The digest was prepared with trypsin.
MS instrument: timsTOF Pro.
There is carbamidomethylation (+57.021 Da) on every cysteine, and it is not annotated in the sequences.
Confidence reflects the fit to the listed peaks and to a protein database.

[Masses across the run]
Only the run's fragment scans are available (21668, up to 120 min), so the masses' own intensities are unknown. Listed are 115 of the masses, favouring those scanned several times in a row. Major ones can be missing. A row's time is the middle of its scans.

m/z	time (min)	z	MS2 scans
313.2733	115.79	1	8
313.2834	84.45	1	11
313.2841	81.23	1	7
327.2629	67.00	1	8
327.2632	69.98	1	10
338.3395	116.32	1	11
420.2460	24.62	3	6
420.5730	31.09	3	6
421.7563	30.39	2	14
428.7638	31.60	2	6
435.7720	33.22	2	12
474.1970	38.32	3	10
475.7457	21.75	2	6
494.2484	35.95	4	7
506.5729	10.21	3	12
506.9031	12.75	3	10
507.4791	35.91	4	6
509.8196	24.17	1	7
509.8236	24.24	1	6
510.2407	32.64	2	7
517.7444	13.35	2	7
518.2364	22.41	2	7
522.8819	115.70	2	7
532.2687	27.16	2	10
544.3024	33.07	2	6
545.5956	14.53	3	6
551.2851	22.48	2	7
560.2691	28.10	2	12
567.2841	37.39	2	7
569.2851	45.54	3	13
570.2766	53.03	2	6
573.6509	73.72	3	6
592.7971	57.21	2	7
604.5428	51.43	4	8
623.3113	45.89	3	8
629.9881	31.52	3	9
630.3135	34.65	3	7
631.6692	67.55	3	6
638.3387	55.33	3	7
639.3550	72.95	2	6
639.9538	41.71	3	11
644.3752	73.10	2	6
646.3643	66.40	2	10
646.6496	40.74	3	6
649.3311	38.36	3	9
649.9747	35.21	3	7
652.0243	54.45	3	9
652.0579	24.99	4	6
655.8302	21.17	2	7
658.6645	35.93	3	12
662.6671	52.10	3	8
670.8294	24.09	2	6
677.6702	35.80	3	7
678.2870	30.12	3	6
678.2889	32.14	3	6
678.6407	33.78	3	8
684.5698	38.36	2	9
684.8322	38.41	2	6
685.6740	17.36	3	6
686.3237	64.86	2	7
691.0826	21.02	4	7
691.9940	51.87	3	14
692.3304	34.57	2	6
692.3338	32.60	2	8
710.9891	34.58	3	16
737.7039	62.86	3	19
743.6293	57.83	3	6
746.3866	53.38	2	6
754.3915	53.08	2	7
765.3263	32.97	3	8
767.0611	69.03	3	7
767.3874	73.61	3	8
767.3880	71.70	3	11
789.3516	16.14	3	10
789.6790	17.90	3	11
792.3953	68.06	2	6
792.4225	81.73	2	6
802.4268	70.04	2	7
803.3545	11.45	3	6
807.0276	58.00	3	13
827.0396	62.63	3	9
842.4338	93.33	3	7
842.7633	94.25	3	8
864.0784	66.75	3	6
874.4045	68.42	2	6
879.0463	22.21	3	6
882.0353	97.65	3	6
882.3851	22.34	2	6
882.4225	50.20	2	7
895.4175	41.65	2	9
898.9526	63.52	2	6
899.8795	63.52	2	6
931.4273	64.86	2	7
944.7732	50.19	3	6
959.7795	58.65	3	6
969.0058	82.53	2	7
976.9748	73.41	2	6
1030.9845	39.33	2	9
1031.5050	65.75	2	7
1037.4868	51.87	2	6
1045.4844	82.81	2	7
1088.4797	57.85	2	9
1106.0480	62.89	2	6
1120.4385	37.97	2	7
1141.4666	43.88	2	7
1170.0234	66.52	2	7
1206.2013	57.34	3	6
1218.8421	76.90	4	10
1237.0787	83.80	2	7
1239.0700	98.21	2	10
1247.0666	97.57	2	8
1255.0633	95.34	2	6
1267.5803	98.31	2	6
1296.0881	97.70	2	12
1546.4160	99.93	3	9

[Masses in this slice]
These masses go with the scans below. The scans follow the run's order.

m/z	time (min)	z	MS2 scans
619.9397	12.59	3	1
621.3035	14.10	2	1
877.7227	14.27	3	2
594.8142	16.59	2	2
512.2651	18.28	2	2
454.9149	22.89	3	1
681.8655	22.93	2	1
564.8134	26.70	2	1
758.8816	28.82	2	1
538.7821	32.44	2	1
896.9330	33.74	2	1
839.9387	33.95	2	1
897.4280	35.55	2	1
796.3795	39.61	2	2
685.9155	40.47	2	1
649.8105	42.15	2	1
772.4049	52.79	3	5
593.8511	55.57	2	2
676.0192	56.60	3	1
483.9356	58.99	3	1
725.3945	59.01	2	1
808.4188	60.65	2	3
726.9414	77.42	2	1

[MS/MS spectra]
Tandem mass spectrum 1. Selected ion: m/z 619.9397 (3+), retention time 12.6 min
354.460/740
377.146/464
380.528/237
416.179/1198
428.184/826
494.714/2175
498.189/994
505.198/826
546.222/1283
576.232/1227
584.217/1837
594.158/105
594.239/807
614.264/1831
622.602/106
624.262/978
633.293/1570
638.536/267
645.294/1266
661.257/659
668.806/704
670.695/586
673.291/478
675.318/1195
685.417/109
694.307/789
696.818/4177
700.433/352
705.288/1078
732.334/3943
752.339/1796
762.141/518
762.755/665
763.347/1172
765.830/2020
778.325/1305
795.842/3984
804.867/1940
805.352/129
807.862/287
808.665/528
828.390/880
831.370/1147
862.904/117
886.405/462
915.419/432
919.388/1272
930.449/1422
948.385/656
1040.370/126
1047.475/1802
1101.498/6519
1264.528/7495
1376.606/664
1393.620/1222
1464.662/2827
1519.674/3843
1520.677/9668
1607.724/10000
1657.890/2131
Peptide call: SYSGAGAYGNVHSNSGSRS [good]
Peaks accounted for: 377.146 = b(4)-H2O+; 505.198 = b(6)-H2O+; 576.232 = b(7)-H2O+; 614.264 = parent-NH3+++; 624.262 = y(12)-NH3++; 694.307 = y(7)+; 696.818 = y(14)++; 732.334 = y(15)++; 752.339 = y(16)-NH3++; 795.842 = y(17)-NH3++; 831.370 = y(8)+; 930.449 = y(9)+; 1101.498 = y(11)+; 1520.677 = y(16)+; 1607.724 = y(17)+

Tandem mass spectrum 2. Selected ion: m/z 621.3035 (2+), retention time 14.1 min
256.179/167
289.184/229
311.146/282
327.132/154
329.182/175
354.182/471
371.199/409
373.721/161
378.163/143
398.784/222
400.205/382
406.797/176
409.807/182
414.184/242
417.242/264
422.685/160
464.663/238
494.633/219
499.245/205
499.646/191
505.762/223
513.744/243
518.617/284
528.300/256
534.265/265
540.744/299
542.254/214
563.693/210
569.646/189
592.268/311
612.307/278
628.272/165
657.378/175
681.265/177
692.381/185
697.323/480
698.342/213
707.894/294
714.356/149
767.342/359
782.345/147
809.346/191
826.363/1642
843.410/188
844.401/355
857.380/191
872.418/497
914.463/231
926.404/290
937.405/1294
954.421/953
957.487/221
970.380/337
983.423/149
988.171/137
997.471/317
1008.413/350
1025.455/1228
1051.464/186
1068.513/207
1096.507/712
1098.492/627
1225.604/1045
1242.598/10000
Peptide call: no confident match

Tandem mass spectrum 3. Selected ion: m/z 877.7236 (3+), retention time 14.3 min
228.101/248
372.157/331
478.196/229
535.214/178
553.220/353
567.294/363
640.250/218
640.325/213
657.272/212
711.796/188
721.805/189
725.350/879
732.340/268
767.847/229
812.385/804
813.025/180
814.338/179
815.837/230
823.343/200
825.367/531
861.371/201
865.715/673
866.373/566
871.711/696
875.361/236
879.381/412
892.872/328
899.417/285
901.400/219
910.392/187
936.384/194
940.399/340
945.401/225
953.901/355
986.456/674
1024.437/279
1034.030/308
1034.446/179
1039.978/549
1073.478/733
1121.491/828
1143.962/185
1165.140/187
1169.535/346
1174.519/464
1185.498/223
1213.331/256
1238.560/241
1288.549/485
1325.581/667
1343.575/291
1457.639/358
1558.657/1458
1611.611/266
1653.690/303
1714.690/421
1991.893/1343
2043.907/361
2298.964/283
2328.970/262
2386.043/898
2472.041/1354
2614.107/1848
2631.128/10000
Peptide call: SASGSYSGSRTGASSNTSSSSSAYAASR [fair]
Peaks accounted for: 228.101 = b(3)-H2O+; 372.157 = b(5)-H2O+; 535.214 = b(6)-H2O+; 553.220 = b(6)+; 567.294 = y(5)+; 640.250 = b(7)+; 725.350 = y(7)+; 812.385 = y(8)+; 814.338 = b(18)-H2O++; 823.343 = b(18)++; 871.711 = parent-H2O+++; 899.417 = y(9)+; 901.400 = b(20)-H2O++; 910.392 = b(20)++; 940.399 = b(10)+; 945.401 = b(21)-NH3++; 953.901 = b(21)++; 986.456 = y(10)+; 1024.437 = b(11)-NH3+; 1039.978 = y(22)++; 1073.478 = y(11)+; 1121.491 = y(23)++; 1169.535 = b(13)+; 1174.519 = y(12)+; 1185.498 = b(26)++; 1238.560 = b(14)-H2O+; 1288.549 = y(13)+; 1325.581 = b(15)-H2O+; 1343.575 = b(15)+; 1457.639 = b(16)+; 1558.657 = b(17)+; 1714.690 = b(19)-H2O+; 1991.893 = y(21)+; 2298.964 = b(25)+; 2328.970 = y(24)+; 2386.043 = y(25)+; 2631.128 = parent+

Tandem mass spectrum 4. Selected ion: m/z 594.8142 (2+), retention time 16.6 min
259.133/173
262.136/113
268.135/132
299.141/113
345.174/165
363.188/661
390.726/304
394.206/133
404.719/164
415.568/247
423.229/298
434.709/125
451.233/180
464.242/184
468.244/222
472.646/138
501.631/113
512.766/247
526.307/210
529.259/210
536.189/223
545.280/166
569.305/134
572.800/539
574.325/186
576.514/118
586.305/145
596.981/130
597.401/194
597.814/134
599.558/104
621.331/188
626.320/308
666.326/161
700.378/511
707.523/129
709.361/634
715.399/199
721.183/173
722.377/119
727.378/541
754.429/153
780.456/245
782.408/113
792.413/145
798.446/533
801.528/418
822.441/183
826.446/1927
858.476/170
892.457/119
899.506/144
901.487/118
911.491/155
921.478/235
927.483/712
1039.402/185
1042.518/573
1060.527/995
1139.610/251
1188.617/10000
Peptide call: no peptide assigned

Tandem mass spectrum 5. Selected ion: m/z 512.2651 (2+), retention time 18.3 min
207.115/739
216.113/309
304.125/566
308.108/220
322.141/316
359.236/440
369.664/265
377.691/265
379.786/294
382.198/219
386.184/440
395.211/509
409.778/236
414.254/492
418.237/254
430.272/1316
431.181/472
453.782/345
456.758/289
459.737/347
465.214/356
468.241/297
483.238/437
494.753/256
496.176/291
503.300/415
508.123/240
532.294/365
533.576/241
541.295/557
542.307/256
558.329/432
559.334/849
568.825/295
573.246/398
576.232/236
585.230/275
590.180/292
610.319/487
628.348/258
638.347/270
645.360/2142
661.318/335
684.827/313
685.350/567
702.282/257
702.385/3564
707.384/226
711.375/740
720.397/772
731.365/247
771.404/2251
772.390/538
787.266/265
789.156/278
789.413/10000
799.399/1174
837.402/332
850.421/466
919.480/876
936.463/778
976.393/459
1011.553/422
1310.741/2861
Peptide call: SFSGSQAAIR [firm]
Peaks accounted for: 304.125 = b(3)-H2O+; 359.236 = y(3)+; 395.211 = y(8)++; 430.272 = y(4)+; 459.737 = y(9)-H2O++; 558.329 = y(5)+; 576.232 = b(6)-H2O+; 645.360 = y(6)+; 685.350 = y(7)-NH3+; 702.385 = y(7)+; 771.404 = y(8)-H2O+; 772.390 = y(8)-NH3+; 789.413 = y(8)+

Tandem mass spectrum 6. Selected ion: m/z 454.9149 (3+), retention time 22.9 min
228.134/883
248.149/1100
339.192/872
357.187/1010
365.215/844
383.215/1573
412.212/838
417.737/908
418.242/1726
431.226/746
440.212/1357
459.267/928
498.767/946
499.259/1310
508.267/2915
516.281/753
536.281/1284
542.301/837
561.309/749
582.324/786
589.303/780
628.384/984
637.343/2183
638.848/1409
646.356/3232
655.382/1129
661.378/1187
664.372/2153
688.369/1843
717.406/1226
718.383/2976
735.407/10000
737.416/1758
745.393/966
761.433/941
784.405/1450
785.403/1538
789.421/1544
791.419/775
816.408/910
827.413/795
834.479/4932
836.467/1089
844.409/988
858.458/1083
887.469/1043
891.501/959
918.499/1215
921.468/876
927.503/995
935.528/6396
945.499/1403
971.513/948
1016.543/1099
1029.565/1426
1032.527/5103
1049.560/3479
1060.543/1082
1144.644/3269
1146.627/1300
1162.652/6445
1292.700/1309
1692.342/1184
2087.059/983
Peptide call: AELNTVARPYTK [firm]
Peaks accounted for: 228.134 = int(LN); 417.737 = y(7)++; 459.267 = y(8)-H2O++; 508.267 = y(4)+; 516.281 = y(9)-H2O++; 637.343 = y(11)-H2O++; 646.356 = y(11)++; 664.372 = y(5)+; 717.406 = y(6)-H2O+; 718.383 = y(6)-NH3+; 735.407 = y(6)+; 834.479 = y(7)+; 918.499 = y(8)-NH3+; 935.528 = y(8)+; 1032.527 = y(9)-NH3+; 1049.560 = y(9)+; 1144.644 = y(10)-H2O+; 1162.652 = y(10)+

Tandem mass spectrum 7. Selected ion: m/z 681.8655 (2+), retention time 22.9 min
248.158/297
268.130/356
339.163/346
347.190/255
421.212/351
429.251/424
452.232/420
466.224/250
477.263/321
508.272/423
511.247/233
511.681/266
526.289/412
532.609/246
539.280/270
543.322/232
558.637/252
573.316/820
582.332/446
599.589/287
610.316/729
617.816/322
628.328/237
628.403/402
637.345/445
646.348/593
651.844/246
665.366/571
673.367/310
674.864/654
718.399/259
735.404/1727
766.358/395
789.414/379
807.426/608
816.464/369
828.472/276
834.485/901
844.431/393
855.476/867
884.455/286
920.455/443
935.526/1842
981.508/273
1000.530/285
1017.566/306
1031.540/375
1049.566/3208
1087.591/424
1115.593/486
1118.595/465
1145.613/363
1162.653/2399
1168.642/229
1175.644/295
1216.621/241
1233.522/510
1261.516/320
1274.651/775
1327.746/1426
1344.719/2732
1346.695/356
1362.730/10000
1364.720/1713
The same neutral mass as scan 6, at another charge and at about the same time. Shared peaks include scan 6's y(4)+, y(6)+, y(7)+, y(8)+, y(9)+, y(10)+ and y(11)++.
Peptide call: AELNTVARPYTK [firm]
Peaks accounted for: 248.158 = y(2)+; 508.272 = y(4)+; 511.247 = b(5)-H2O+; 573.316 = y(10)-NH3++; 610.316 = b(6)-H2O+; 628.328 = b(6)+; 637.345 = y(11)-H2O++; 646.348 = y(11)++; 673.367 = parent-NH3++; 735.404 = y(6)+; 816.464 = y(7)-H2O+; 834.485 = y(7)+; 855.476 = b(8)+; 935.526 = y(8)+; 1031.540 = y(9)-H2O+; 1049.566 = y(9)+; 1115.593 = b(10)+; 1145.613 = y(10)-NH3+; 1162.653 = y(10)+; 1216.621 = b(11)+; 1274.651 = y(11)-NH3+; 1362.730 = parent+

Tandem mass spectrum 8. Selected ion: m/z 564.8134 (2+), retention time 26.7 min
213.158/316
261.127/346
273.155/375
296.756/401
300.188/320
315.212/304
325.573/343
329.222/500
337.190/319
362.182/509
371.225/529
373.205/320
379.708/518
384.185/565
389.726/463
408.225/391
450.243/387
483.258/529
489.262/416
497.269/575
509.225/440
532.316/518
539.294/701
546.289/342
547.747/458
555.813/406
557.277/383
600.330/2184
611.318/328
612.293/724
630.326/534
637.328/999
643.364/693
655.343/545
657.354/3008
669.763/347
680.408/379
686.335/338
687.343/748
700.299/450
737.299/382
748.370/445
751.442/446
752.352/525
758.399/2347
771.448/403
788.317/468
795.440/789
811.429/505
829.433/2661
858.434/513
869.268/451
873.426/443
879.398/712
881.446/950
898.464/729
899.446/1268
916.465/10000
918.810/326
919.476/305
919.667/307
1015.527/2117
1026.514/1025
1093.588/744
Peptide call: LVSATGPQIDK [firm]
Peaks accounted for: 213.158 = b(2)+; 300.188 = b(3)+; 371.225 = b(4)+; 384.185 = int(TGPQ); 555.813 = parent-H2O++; 600.330 = y(5)+; 657.354 = y(6)+; 758.399 = y(7)+; 811.429 = y(8)-H2O+; 829.433 = y(8)+; 898.464 = y(9)-H2O+; 899.446 = y(9)-NH3+; 916.465 = y(9)+; 1015.527 = y(10)+

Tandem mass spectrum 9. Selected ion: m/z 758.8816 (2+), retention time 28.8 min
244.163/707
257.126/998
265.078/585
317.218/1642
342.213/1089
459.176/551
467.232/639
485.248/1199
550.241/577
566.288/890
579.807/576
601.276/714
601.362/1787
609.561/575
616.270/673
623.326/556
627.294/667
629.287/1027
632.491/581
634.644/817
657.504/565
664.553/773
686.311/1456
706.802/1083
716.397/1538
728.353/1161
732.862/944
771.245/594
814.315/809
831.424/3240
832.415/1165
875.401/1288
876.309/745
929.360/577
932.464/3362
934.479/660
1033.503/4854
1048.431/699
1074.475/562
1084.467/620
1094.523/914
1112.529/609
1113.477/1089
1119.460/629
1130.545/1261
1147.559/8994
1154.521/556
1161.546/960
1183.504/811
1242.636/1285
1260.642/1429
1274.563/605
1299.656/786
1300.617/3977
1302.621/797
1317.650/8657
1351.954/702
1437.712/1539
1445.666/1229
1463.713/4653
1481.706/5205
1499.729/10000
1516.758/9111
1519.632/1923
Peptide call: AQGLNTTDDNAVAVK [firm]
Peaks accounted for: 257.126 = b(3)+; 317.218 = y(3)+; 467.232 = b(5)-NH3+; 601.362 = y(6)+; 716.397 = y(7)+; 831.424 = y(8)+; 932.464 = y(9)+; 1033.503 = y(10)+; 1084.467 = b(11)-NH3+; 1130.545 = y(11)-NH3+; 1147.559 = y(11)+; 1183.504 = b(12)-NH3+; 1242.636 = y(12)-H2O+; 1260.642 = y(12)+; 1299.656 = y(13)-H2O+; 1300.617 = y(13)-NH3+; 1317.650 = y(13)+; 1516.758 = parent+

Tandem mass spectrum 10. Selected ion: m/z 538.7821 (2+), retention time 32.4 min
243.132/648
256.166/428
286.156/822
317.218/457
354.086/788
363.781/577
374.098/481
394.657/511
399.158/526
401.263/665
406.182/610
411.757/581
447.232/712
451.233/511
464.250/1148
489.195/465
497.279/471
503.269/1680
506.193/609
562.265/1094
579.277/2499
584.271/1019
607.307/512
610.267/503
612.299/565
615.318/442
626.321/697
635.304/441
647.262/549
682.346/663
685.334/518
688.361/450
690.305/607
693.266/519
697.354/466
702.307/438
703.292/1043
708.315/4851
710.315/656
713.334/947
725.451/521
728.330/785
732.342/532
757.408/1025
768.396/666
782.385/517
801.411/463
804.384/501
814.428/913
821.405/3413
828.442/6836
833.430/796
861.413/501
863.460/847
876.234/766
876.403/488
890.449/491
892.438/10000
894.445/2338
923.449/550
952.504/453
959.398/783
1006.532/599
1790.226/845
Peptide call: AIALEDM(+15.99)AVK [firm]
Peaks accounted for: 243.132 = int(LE); 256.166 = b(3)+; 317.218 = y(3)+; 447.232 = y(4)-NH3+; 464.250 = y(4)+; 503.269 = y(9)++; 579.277 = y(5)+; 690.305 = y(6)-H2O+; 708.315 = y(6)+; 757.408 = y(7)-CH4SO+; 804.384 = y(7)-NH3+; 821.405 = y(7)+; 828.442 = y(8)-CH4SO+; 892.438 = y(8)+

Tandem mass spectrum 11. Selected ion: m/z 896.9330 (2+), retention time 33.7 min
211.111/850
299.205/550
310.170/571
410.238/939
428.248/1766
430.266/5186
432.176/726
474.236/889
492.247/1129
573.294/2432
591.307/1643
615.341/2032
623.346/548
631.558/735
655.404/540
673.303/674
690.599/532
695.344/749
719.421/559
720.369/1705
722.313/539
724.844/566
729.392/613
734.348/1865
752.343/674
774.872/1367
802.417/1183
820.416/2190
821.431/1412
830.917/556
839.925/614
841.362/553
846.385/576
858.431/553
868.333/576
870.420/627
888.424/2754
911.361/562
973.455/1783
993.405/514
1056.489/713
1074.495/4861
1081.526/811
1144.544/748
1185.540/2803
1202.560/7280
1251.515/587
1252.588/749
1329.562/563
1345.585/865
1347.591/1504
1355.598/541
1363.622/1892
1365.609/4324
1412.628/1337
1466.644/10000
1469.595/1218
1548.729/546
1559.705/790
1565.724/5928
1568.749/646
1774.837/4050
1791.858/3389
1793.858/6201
Peptide call: NLVTYQTDENGQPVSK [firm]
Peaks accounted for: 211.111 = b(2)-NH3+; 299.205 = a(3)+; 310.170 = b(3)-NH3+; 410.238 = b(4)-H2O+; 428.248 = b(4)+; 430.266 = y(4)+; 573.294 = b(5)-H2O+; 591.307 = b(5)+; 615.341 = y(6)+; 724.844 = y(13)-H2O++; 729.392 = y(7)+; 774.872 = y(14)-NH3++; 802.417 = b(7)-H2O+; 820.416 = b(7)+; 830.917 = y(15)-H2O++; 839.925 = y(15)++; 858.431 = y(8)+; 888.424 = parent-NH3++; 973.455 = y(9)+; 1056.489 = y(10)-H2O+; 1074.495 = y(10)+; 1185.540 = y(11)-NH3+; 1202.560 = y(11)+; 1345.585 = b(12)-H2O+; 1347.591 = y(12)-H2O+; 1363.622 = b(12)+; 1365.609 = y(12)+; 1548.729 = y(14)-NH3+; 1559.705 = b(14)+; 1565.724 = y(14)+

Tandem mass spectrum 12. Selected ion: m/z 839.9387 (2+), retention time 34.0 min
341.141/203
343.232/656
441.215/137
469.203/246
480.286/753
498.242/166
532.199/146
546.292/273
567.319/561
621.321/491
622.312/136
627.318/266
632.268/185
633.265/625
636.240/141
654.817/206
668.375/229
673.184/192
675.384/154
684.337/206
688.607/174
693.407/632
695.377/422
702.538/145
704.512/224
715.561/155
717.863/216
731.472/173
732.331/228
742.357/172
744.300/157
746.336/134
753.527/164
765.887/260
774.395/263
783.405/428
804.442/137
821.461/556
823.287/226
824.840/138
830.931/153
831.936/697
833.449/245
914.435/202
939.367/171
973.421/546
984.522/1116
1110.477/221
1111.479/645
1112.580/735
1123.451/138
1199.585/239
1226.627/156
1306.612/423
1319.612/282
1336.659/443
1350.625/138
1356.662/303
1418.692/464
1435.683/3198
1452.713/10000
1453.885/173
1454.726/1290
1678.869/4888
Peptide call: LLPNEQYQNVHPVK [firm]
Peaks accounted for: 343.232 = y(3)+; 469.203 = int(PNEQ); 480.286 = y(4)+; 567.319 = b(5)+; 621.321 = y(10)++; 632.268 = int(PNEQY); 693.407 = y(6)+; 695.377 = b(6)+; 717.863 = y(12)-H2O++; 774.395 = y(13)-H2O++; 783.405 = y(13)++; 804.442 = y(7)-NH3+; 821.461 = y(7)+; 830.931 = parent-H2O++; 984.522 = y(8)+; 1112.580 = y(9)+; 1199.585 = b(10)+; 1319.612 = b(11)-NH3+; 1336.659 = b(11)+; 1435.683 = y(12)-NH3+; 1452.713 = y(12)+

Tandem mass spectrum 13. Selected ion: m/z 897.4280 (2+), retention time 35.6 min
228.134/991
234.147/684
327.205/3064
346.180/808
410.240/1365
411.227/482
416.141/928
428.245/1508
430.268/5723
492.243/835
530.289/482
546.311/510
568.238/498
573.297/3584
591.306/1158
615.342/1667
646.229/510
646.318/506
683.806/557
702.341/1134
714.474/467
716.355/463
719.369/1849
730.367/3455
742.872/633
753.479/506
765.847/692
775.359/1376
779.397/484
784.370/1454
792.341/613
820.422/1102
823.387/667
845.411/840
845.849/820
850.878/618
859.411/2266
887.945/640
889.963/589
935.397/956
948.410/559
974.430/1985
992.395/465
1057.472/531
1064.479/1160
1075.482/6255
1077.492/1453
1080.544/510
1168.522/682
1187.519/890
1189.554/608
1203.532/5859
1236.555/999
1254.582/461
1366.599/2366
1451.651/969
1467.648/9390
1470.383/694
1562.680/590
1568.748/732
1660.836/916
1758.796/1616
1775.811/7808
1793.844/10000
Compared with scan 11, the neutral mass is about 0.99 Da heavier. Recurring here: that scan's b(4)+, b(5)+, b(7)+, y(4)+ and y(6)+. Shifted by that mass: that scan's y(7)+ to 730.367, y(8)+ to 859.411, y(9)+ to 974.430, y(10)+ to 1075.482, y(11)+ to 1203.532.
Peptide call: NLVTYQTDEN(+0.98)GQPVSK [firm]
Peaks accounted for: 228.134 = b(2)+; 234.147 = y(2)+; 327.205 = b(3)+; 410.240 = b(4)-H2O+; 411.227 = b(4)-NH3+; 428.245 = b(4)+; 430.268 = y(4)+; 492.243 = int(VTYQ); 573.297 = b(5)-H2O+; 591.306 = b(5)+; 615.342 = y(6)+; 683.806 = y(12)++; 702.341 = b(6)-NH3+; 719.369 = b(6)+; 730.367 = y(7)+; 775.359 = y(14)-NH3++; 820.422 = b(7)+; 859.411 = y(8)+; 974.430 = y(9)+; 1057.472 = y(10)-H2O+; 1064.479 = b(9)+; 1075.482 = y(10)+; 1203.532 = y(11)+; 1236.555 = b(11)+; 1366.599 = y(12)+; 1467.648 = y(13)+; 1793.844 = parent+

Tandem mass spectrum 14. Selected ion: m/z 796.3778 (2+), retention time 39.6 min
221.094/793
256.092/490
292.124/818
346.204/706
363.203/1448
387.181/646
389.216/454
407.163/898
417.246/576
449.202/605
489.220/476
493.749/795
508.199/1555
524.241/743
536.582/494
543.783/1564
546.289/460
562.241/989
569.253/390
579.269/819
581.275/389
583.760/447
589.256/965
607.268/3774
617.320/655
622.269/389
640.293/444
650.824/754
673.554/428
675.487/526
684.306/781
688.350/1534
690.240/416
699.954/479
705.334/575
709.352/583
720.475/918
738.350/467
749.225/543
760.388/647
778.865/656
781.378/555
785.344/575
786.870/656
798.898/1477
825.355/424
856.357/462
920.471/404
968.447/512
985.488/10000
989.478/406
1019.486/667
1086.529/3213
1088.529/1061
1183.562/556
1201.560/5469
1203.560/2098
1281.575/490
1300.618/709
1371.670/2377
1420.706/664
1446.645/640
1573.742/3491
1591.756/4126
Peptide call: GYAVDTPEAAAEAAQK [firm]
Peaks accounted for: 221.094 = b(2)+; 292.124 = b(3)+; 346.204 = y(3)+; 417.246 = y(4)+; 449.202 = int(YAVD); 543.783 = y(11)++; 546.289 = y(5)+; 569.253 = int(PEAAAE); 579.269 = a(6)+; 589.256 = b(6)-H2O+; 607.268 = b(6)+; 617.320 = y(6)+; 650.824 = y(13)++; 688.350 = y(7)+; 968.447 = y(10)-NH3+; 985.488 = y(10)+; 1086.529 = y(11)+; 1183.562 = y(12)-H2O+; 1201.560 = y(12)+; 1300.618 = y(13)+; 1371.670 = y(14)+; 1591.756 = parent+

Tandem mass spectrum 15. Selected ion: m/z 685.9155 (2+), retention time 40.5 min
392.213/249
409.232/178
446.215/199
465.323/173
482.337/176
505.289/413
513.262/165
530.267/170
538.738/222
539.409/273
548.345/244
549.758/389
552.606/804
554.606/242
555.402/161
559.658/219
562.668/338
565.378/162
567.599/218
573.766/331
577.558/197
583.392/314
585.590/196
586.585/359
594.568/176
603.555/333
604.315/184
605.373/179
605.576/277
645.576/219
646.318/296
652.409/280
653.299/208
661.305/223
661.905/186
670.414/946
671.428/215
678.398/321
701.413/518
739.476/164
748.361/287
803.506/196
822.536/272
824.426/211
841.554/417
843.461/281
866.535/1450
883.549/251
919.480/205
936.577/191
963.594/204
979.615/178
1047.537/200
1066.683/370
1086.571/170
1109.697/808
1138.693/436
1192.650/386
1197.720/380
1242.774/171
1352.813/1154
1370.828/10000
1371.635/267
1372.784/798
Peptide call: RVILTSPVLSASK [firm]
Peaks accounted for: 392.213 = y(4)+; 465.323 = b(4)-NH3+; 482.337 = b(4)+; 505.289 = y(5)+; 565.378 = b(5)-H2O+; 583.392 = b(5)+; 652.409 = b(6)-H2O+; 670.414 = b(6)+; 701.413 = y(7)+; 866.535 = b(8)+; 979.615 = b(9)+; 1197.720 = y(12)-NH3+; 1370.828 = parent+

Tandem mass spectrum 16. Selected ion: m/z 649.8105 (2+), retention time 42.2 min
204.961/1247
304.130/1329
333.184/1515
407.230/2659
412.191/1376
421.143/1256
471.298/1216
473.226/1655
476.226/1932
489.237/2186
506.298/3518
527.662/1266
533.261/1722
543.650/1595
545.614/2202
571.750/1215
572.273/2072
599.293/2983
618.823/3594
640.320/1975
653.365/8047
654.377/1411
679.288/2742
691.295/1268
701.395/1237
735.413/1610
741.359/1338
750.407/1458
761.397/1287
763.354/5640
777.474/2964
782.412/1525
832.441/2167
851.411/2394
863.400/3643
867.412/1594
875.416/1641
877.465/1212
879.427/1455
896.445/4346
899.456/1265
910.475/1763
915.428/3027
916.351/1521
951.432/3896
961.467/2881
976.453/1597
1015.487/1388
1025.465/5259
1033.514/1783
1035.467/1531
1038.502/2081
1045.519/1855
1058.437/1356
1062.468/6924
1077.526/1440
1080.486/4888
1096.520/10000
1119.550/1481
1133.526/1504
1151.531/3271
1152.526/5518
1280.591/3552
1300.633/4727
Peptide call: TTAENEFVM(+15.99)LK [good]
Peaks accounted for: 407.230 = y(3)+; 506.298 = y(4)+; 599.293 = y(10)++; 653.365 = y(5)+; 782.412 = y(6)+; 879.427 = y(7)-NH3+; 896.445 = y(7)+; 1096.520 = y(9)+; 1152.526 = b(10)+

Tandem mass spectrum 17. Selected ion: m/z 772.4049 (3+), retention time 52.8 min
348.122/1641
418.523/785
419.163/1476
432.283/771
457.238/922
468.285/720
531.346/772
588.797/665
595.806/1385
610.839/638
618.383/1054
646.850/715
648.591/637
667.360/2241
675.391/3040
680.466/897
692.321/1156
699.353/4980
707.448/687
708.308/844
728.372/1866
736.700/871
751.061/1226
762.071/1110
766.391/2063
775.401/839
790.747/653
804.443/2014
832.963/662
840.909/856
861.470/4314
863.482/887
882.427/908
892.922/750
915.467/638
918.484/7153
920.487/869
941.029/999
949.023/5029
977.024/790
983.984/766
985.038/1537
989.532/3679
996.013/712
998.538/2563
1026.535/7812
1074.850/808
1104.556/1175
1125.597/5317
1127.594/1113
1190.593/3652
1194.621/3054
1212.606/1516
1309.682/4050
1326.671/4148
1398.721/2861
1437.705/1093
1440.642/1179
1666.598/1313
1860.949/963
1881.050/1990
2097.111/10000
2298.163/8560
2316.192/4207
Peptide call: AM(+15.99)EAPIRQIVSNAGGEGSVVVSK [firm]
Peaks accounted for: 348.122 = b(3)+; 419.163 = b(4)+; 432.283 = y(4)+; 457.238 = b(8)++; 531.346 = y(5)+; 595.806 = y(13)++; 618.383 = y(6)+; 675.391 = y(7)+; 699.353 = b(13)++; 707.448 = int(PIRQIV); 766.391 = parent-H2O+++; 804.443 = y(8)+; 840.909 = b(17)-NH3++; 861.470 = y(9)+; 892.922 = b(18)++; 918.484 = y(10)+; 949.023 = y(19)++; 989.532 = y(11)+; 998.538 = a(9)+; 1026.535 = b(9)+; 1125.597 = b(10)+; 1190.593 = y(13)+; 1194.621 = b(11)-H2O+; 1309.682 = b(12)-NH3+; 1326.671 = b(12)+; 1437.705 = b(14)-NH3+; 2097.111 = y(21)+

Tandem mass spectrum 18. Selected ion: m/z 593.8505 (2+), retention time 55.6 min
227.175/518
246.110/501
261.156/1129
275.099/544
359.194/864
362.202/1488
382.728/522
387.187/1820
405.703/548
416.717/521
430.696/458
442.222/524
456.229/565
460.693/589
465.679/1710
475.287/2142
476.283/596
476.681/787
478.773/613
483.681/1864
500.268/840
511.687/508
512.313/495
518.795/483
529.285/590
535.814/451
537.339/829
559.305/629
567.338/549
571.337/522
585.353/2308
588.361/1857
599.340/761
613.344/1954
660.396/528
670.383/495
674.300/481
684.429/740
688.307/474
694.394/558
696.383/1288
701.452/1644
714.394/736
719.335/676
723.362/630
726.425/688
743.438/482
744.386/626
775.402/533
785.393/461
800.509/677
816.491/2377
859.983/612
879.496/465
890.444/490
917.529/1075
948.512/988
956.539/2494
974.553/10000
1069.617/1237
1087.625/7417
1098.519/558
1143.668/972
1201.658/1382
Peptide call: VLGTDIILTNK [firm]
Peaks accounted for: 227.175 = int(II); 261.156 = y(2)+; 362.202 = y(3)+; 387.187 = int(LGTD); 475.287 = y(4)+; 478.773 = y(9)-H2O++; 535.814 = y(10)-NH3++; 571.337 = y(5)-NH3+; 588.361 = y(5)+; 599.340 = b(6)+; 684.429 = y(6)-NH3+; 701.452 = y(6)+; 816.491 = y(7)+; 917.529 = y(8)+; 956.539 = y(9)-H2O+; 974.553 = y(9)+; 1069.617 = y(10)-H2O+; 1087.625 = y(10)+

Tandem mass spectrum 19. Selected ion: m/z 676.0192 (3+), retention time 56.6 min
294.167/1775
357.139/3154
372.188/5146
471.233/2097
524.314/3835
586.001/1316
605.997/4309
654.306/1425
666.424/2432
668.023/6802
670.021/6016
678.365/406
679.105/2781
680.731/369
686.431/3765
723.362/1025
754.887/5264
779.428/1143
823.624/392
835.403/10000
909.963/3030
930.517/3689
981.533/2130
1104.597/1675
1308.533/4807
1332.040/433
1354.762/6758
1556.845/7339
Peptide call: (-17.03)-QTGSITTLHRLPGYELEK [good]
Peaks accounted for: 294.167 = int(HR); 357.139 = b(4)+; 654.306 = b(7)-H2O+; 670.021 = parent-H2O+++; 754.887 = b(14)++; 835.403 = y(7)+; 1104.597 = y(9)+; 1354.762 = y(11)+; 1556.845 = y(13)+

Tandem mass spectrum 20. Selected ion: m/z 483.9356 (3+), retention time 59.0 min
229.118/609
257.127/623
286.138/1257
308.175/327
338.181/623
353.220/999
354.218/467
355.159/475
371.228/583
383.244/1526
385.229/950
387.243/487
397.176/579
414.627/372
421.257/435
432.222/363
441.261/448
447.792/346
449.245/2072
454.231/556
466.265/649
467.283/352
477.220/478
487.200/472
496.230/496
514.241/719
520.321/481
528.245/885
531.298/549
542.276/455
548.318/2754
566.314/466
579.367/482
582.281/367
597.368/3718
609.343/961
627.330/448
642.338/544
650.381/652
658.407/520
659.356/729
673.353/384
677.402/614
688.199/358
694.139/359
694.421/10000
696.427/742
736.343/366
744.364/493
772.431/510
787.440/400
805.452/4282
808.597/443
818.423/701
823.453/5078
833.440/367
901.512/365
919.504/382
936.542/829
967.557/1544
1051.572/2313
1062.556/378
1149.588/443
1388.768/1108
Peptide call: EVGLDIEPLTHVK [firm]
Peaks accounted for: 229.118 = b(2)+; 286.138 = b(3)+; 338.181 = int(THV); 383.244 = y(3)+; 449.245 = int(PLTH); 496.230 = b(5)-H2O+; 514.241 = b(5)+; 548.318 = int(PLTHV); 579.367 = y(5)-H2O+; 597.368 = y(5)+; 627.330 = b(6)+; 677.402 = y(6)-NH3+; 694.421 = y(6)+; 805.452 = y(7)-H2O+; 823.453 = y(7)+; 919.504 = y(8)-NH3+; 936.542 = y(8)+; 1051.572 = y(9)+

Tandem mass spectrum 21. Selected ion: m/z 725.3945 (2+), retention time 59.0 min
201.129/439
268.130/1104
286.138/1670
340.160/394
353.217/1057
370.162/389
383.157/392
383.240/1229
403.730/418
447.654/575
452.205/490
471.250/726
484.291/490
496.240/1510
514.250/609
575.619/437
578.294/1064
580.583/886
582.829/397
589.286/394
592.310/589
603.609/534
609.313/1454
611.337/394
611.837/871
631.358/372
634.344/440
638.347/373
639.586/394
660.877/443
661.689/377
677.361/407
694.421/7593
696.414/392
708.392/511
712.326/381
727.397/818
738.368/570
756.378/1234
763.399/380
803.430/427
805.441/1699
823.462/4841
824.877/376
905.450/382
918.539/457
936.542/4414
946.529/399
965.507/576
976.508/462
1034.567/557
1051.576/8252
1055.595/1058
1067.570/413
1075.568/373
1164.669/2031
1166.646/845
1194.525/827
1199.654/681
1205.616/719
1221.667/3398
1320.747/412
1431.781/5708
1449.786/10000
Same neutral mass as scan 20, in a different charge state and at about the same time. The peaks in common include scan 20's b(3)+, b(5)+, y(3)+, y(6)+, y(7)+, y(8)+ and y(9)+.
Peptide call: EVGLDIEPLTHVK [firm]
Peaks accounted for: 268.130 = b(3)-H2O+; 286.138 = b(3)+; 383.240 = y(3)+; 403.730 = y(7)-NH3++; 484.291 = y(4)+; 496.240 = b(5)-H2O+; 514.250 = b(5)+; 582.829 = y(10)++; 609.313 = b(6)-H2O+; 611.337 = y(11)++; 660.877 = y(12)++; 694.421 = y(6)+; 738.368 = b(7)-H2O+; 756.378 = b(7)+; 805.441 = y(7)-H2O+; 823.462 = y(7)+; 918.539 = y(8)-H2O+; 936.542 = y(8)+; 1034.567 = y(9)-NH3+; 1051.576 = y(9)+; 1067.570 = b(10)+; 1164.669 = y(10)+; 1221.667 = y(11)+; 1320.747 = y(12)+; 1449.786 = parent+

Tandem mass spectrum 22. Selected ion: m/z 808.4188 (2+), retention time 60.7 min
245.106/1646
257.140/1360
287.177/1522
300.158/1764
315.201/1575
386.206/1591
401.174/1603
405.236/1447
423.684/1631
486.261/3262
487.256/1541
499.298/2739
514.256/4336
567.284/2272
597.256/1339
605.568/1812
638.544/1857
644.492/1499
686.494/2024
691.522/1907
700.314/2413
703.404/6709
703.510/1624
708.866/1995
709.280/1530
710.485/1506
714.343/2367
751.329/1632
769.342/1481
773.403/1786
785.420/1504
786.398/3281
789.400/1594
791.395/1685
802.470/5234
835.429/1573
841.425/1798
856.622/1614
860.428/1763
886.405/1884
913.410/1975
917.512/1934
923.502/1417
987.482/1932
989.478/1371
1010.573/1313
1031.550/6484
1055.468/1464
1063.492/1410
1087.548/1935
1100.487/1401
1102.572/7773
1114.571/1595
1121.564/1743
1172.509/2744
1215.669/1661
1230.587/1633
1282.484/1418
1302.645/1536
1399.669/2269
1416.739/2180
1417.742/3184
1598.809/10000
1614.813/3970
Peptide call: AQSNIADNVGFALAPK [firm]
Peaks accounted for: 315.201 = y(3)+; 401.174 = b(4)+; 486.261 = a(5)+; 514.256 = b(5)+; 567.284 = b(6)-H2O+; 700.314 = b(7)+; 703.404 = y(7)+; 708.866 = y(14)++; 802.470 = y(8)+; 913.410 = b(9)+; 1031.550 = y(10)+; 1100.487 = b(11)-NH3+; 1102.572 = y(11)+; 1215.669 = y(12)+; 1416.739 = y(14)+; 1417.742 = y(14)+ M+1

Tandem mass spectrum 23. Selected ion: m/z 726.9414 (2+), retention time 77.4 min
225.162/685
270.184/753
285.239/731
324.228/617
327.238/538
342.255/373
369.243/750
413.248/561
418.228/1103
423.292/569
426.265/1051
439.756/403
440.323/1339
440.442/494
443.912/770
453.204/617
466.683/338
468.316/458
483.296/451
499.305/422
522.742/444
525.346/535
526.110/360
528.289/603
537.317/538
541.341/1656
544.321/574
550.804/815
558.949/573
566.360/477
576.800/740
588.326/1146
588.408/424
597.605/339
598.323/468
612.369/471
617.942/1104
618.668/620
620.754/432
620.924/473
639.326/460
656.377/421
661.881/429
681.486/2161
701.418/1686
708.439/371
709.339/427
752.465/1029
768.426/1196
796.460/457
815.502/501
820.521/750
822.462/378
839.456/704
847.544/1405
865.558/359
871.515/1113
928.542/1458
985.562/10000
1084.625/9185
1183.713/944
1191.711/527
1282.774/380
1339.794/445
Peptide call: IGVVVGGGLLGLEAAK [firm]
Peaks accounted for: 270.184 = b(3)+; 369.243 = b(4)+; 418.228 = y(4)+; 440.323 = a(5)+; 468.316 = b(5)+; 525.346 = b(6)+; 588.326 = y(6)+; 661.881 = y(15)-NH3++; 701.418 = y(7)+; 752.465 = b(9)+; 847.544 = b(10)-H2O+; 865.558 = b(10)+; 871.515 = y(9)+; 928.542 = y(10)+; 985.562 = y(11)+; 1084.625 = y(12)+; 1183.713 = y(13)+; 1282.774 = y(14)+; 1339.794 = y(15)+

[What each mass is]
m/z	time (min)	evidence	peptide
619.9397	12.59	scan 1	SYSGAGAYGNVHSNSGSRS
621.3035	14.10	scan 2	unknown
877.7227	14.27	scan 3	SASGSYSGSRTGASSNTSSSSSAYAASR (uncertain)
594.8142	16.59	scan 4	unknown
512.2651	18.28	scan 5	SFSGSQAAIR
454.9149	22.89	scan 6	AELNTVARPYTK
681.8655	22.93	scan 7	AELNTVARPYTK
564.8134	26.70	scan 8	LVSATGPQIDK
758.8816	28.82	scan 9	AQGLNTTDDNAVAVK
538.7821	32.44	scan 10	AIALEDM(+15.99)AVK
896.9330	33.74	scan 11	NLVTYQTDENGQPVSK
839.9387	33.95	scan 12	LLPNEQYQNVHPVK
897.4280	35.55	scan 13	NLVTYQTDEN(+0.98)GQPVSK
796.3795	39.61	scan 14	GYAVDTPEAAAEAAQK
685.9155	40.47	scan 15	RVILTSPVLSASK
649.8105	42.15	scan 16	TTAENEFVM(+15.99)LK
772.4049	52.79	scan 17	AM(+15.99)EAPIRQIVSNAGGEGSVVVSK
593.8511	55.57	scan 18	VLGTDIILTNK
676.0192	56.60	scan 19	(-17.03)-QTGSITTLHRLPGYELEK
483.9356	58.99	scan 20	EVGLDIEPLTHVK
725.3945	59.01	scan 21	EVGLDIEPLTHVK
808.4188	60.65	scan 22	AQSNIADNVGFALAPK
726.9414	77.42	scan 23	IGVVVGGGLLGLEAAK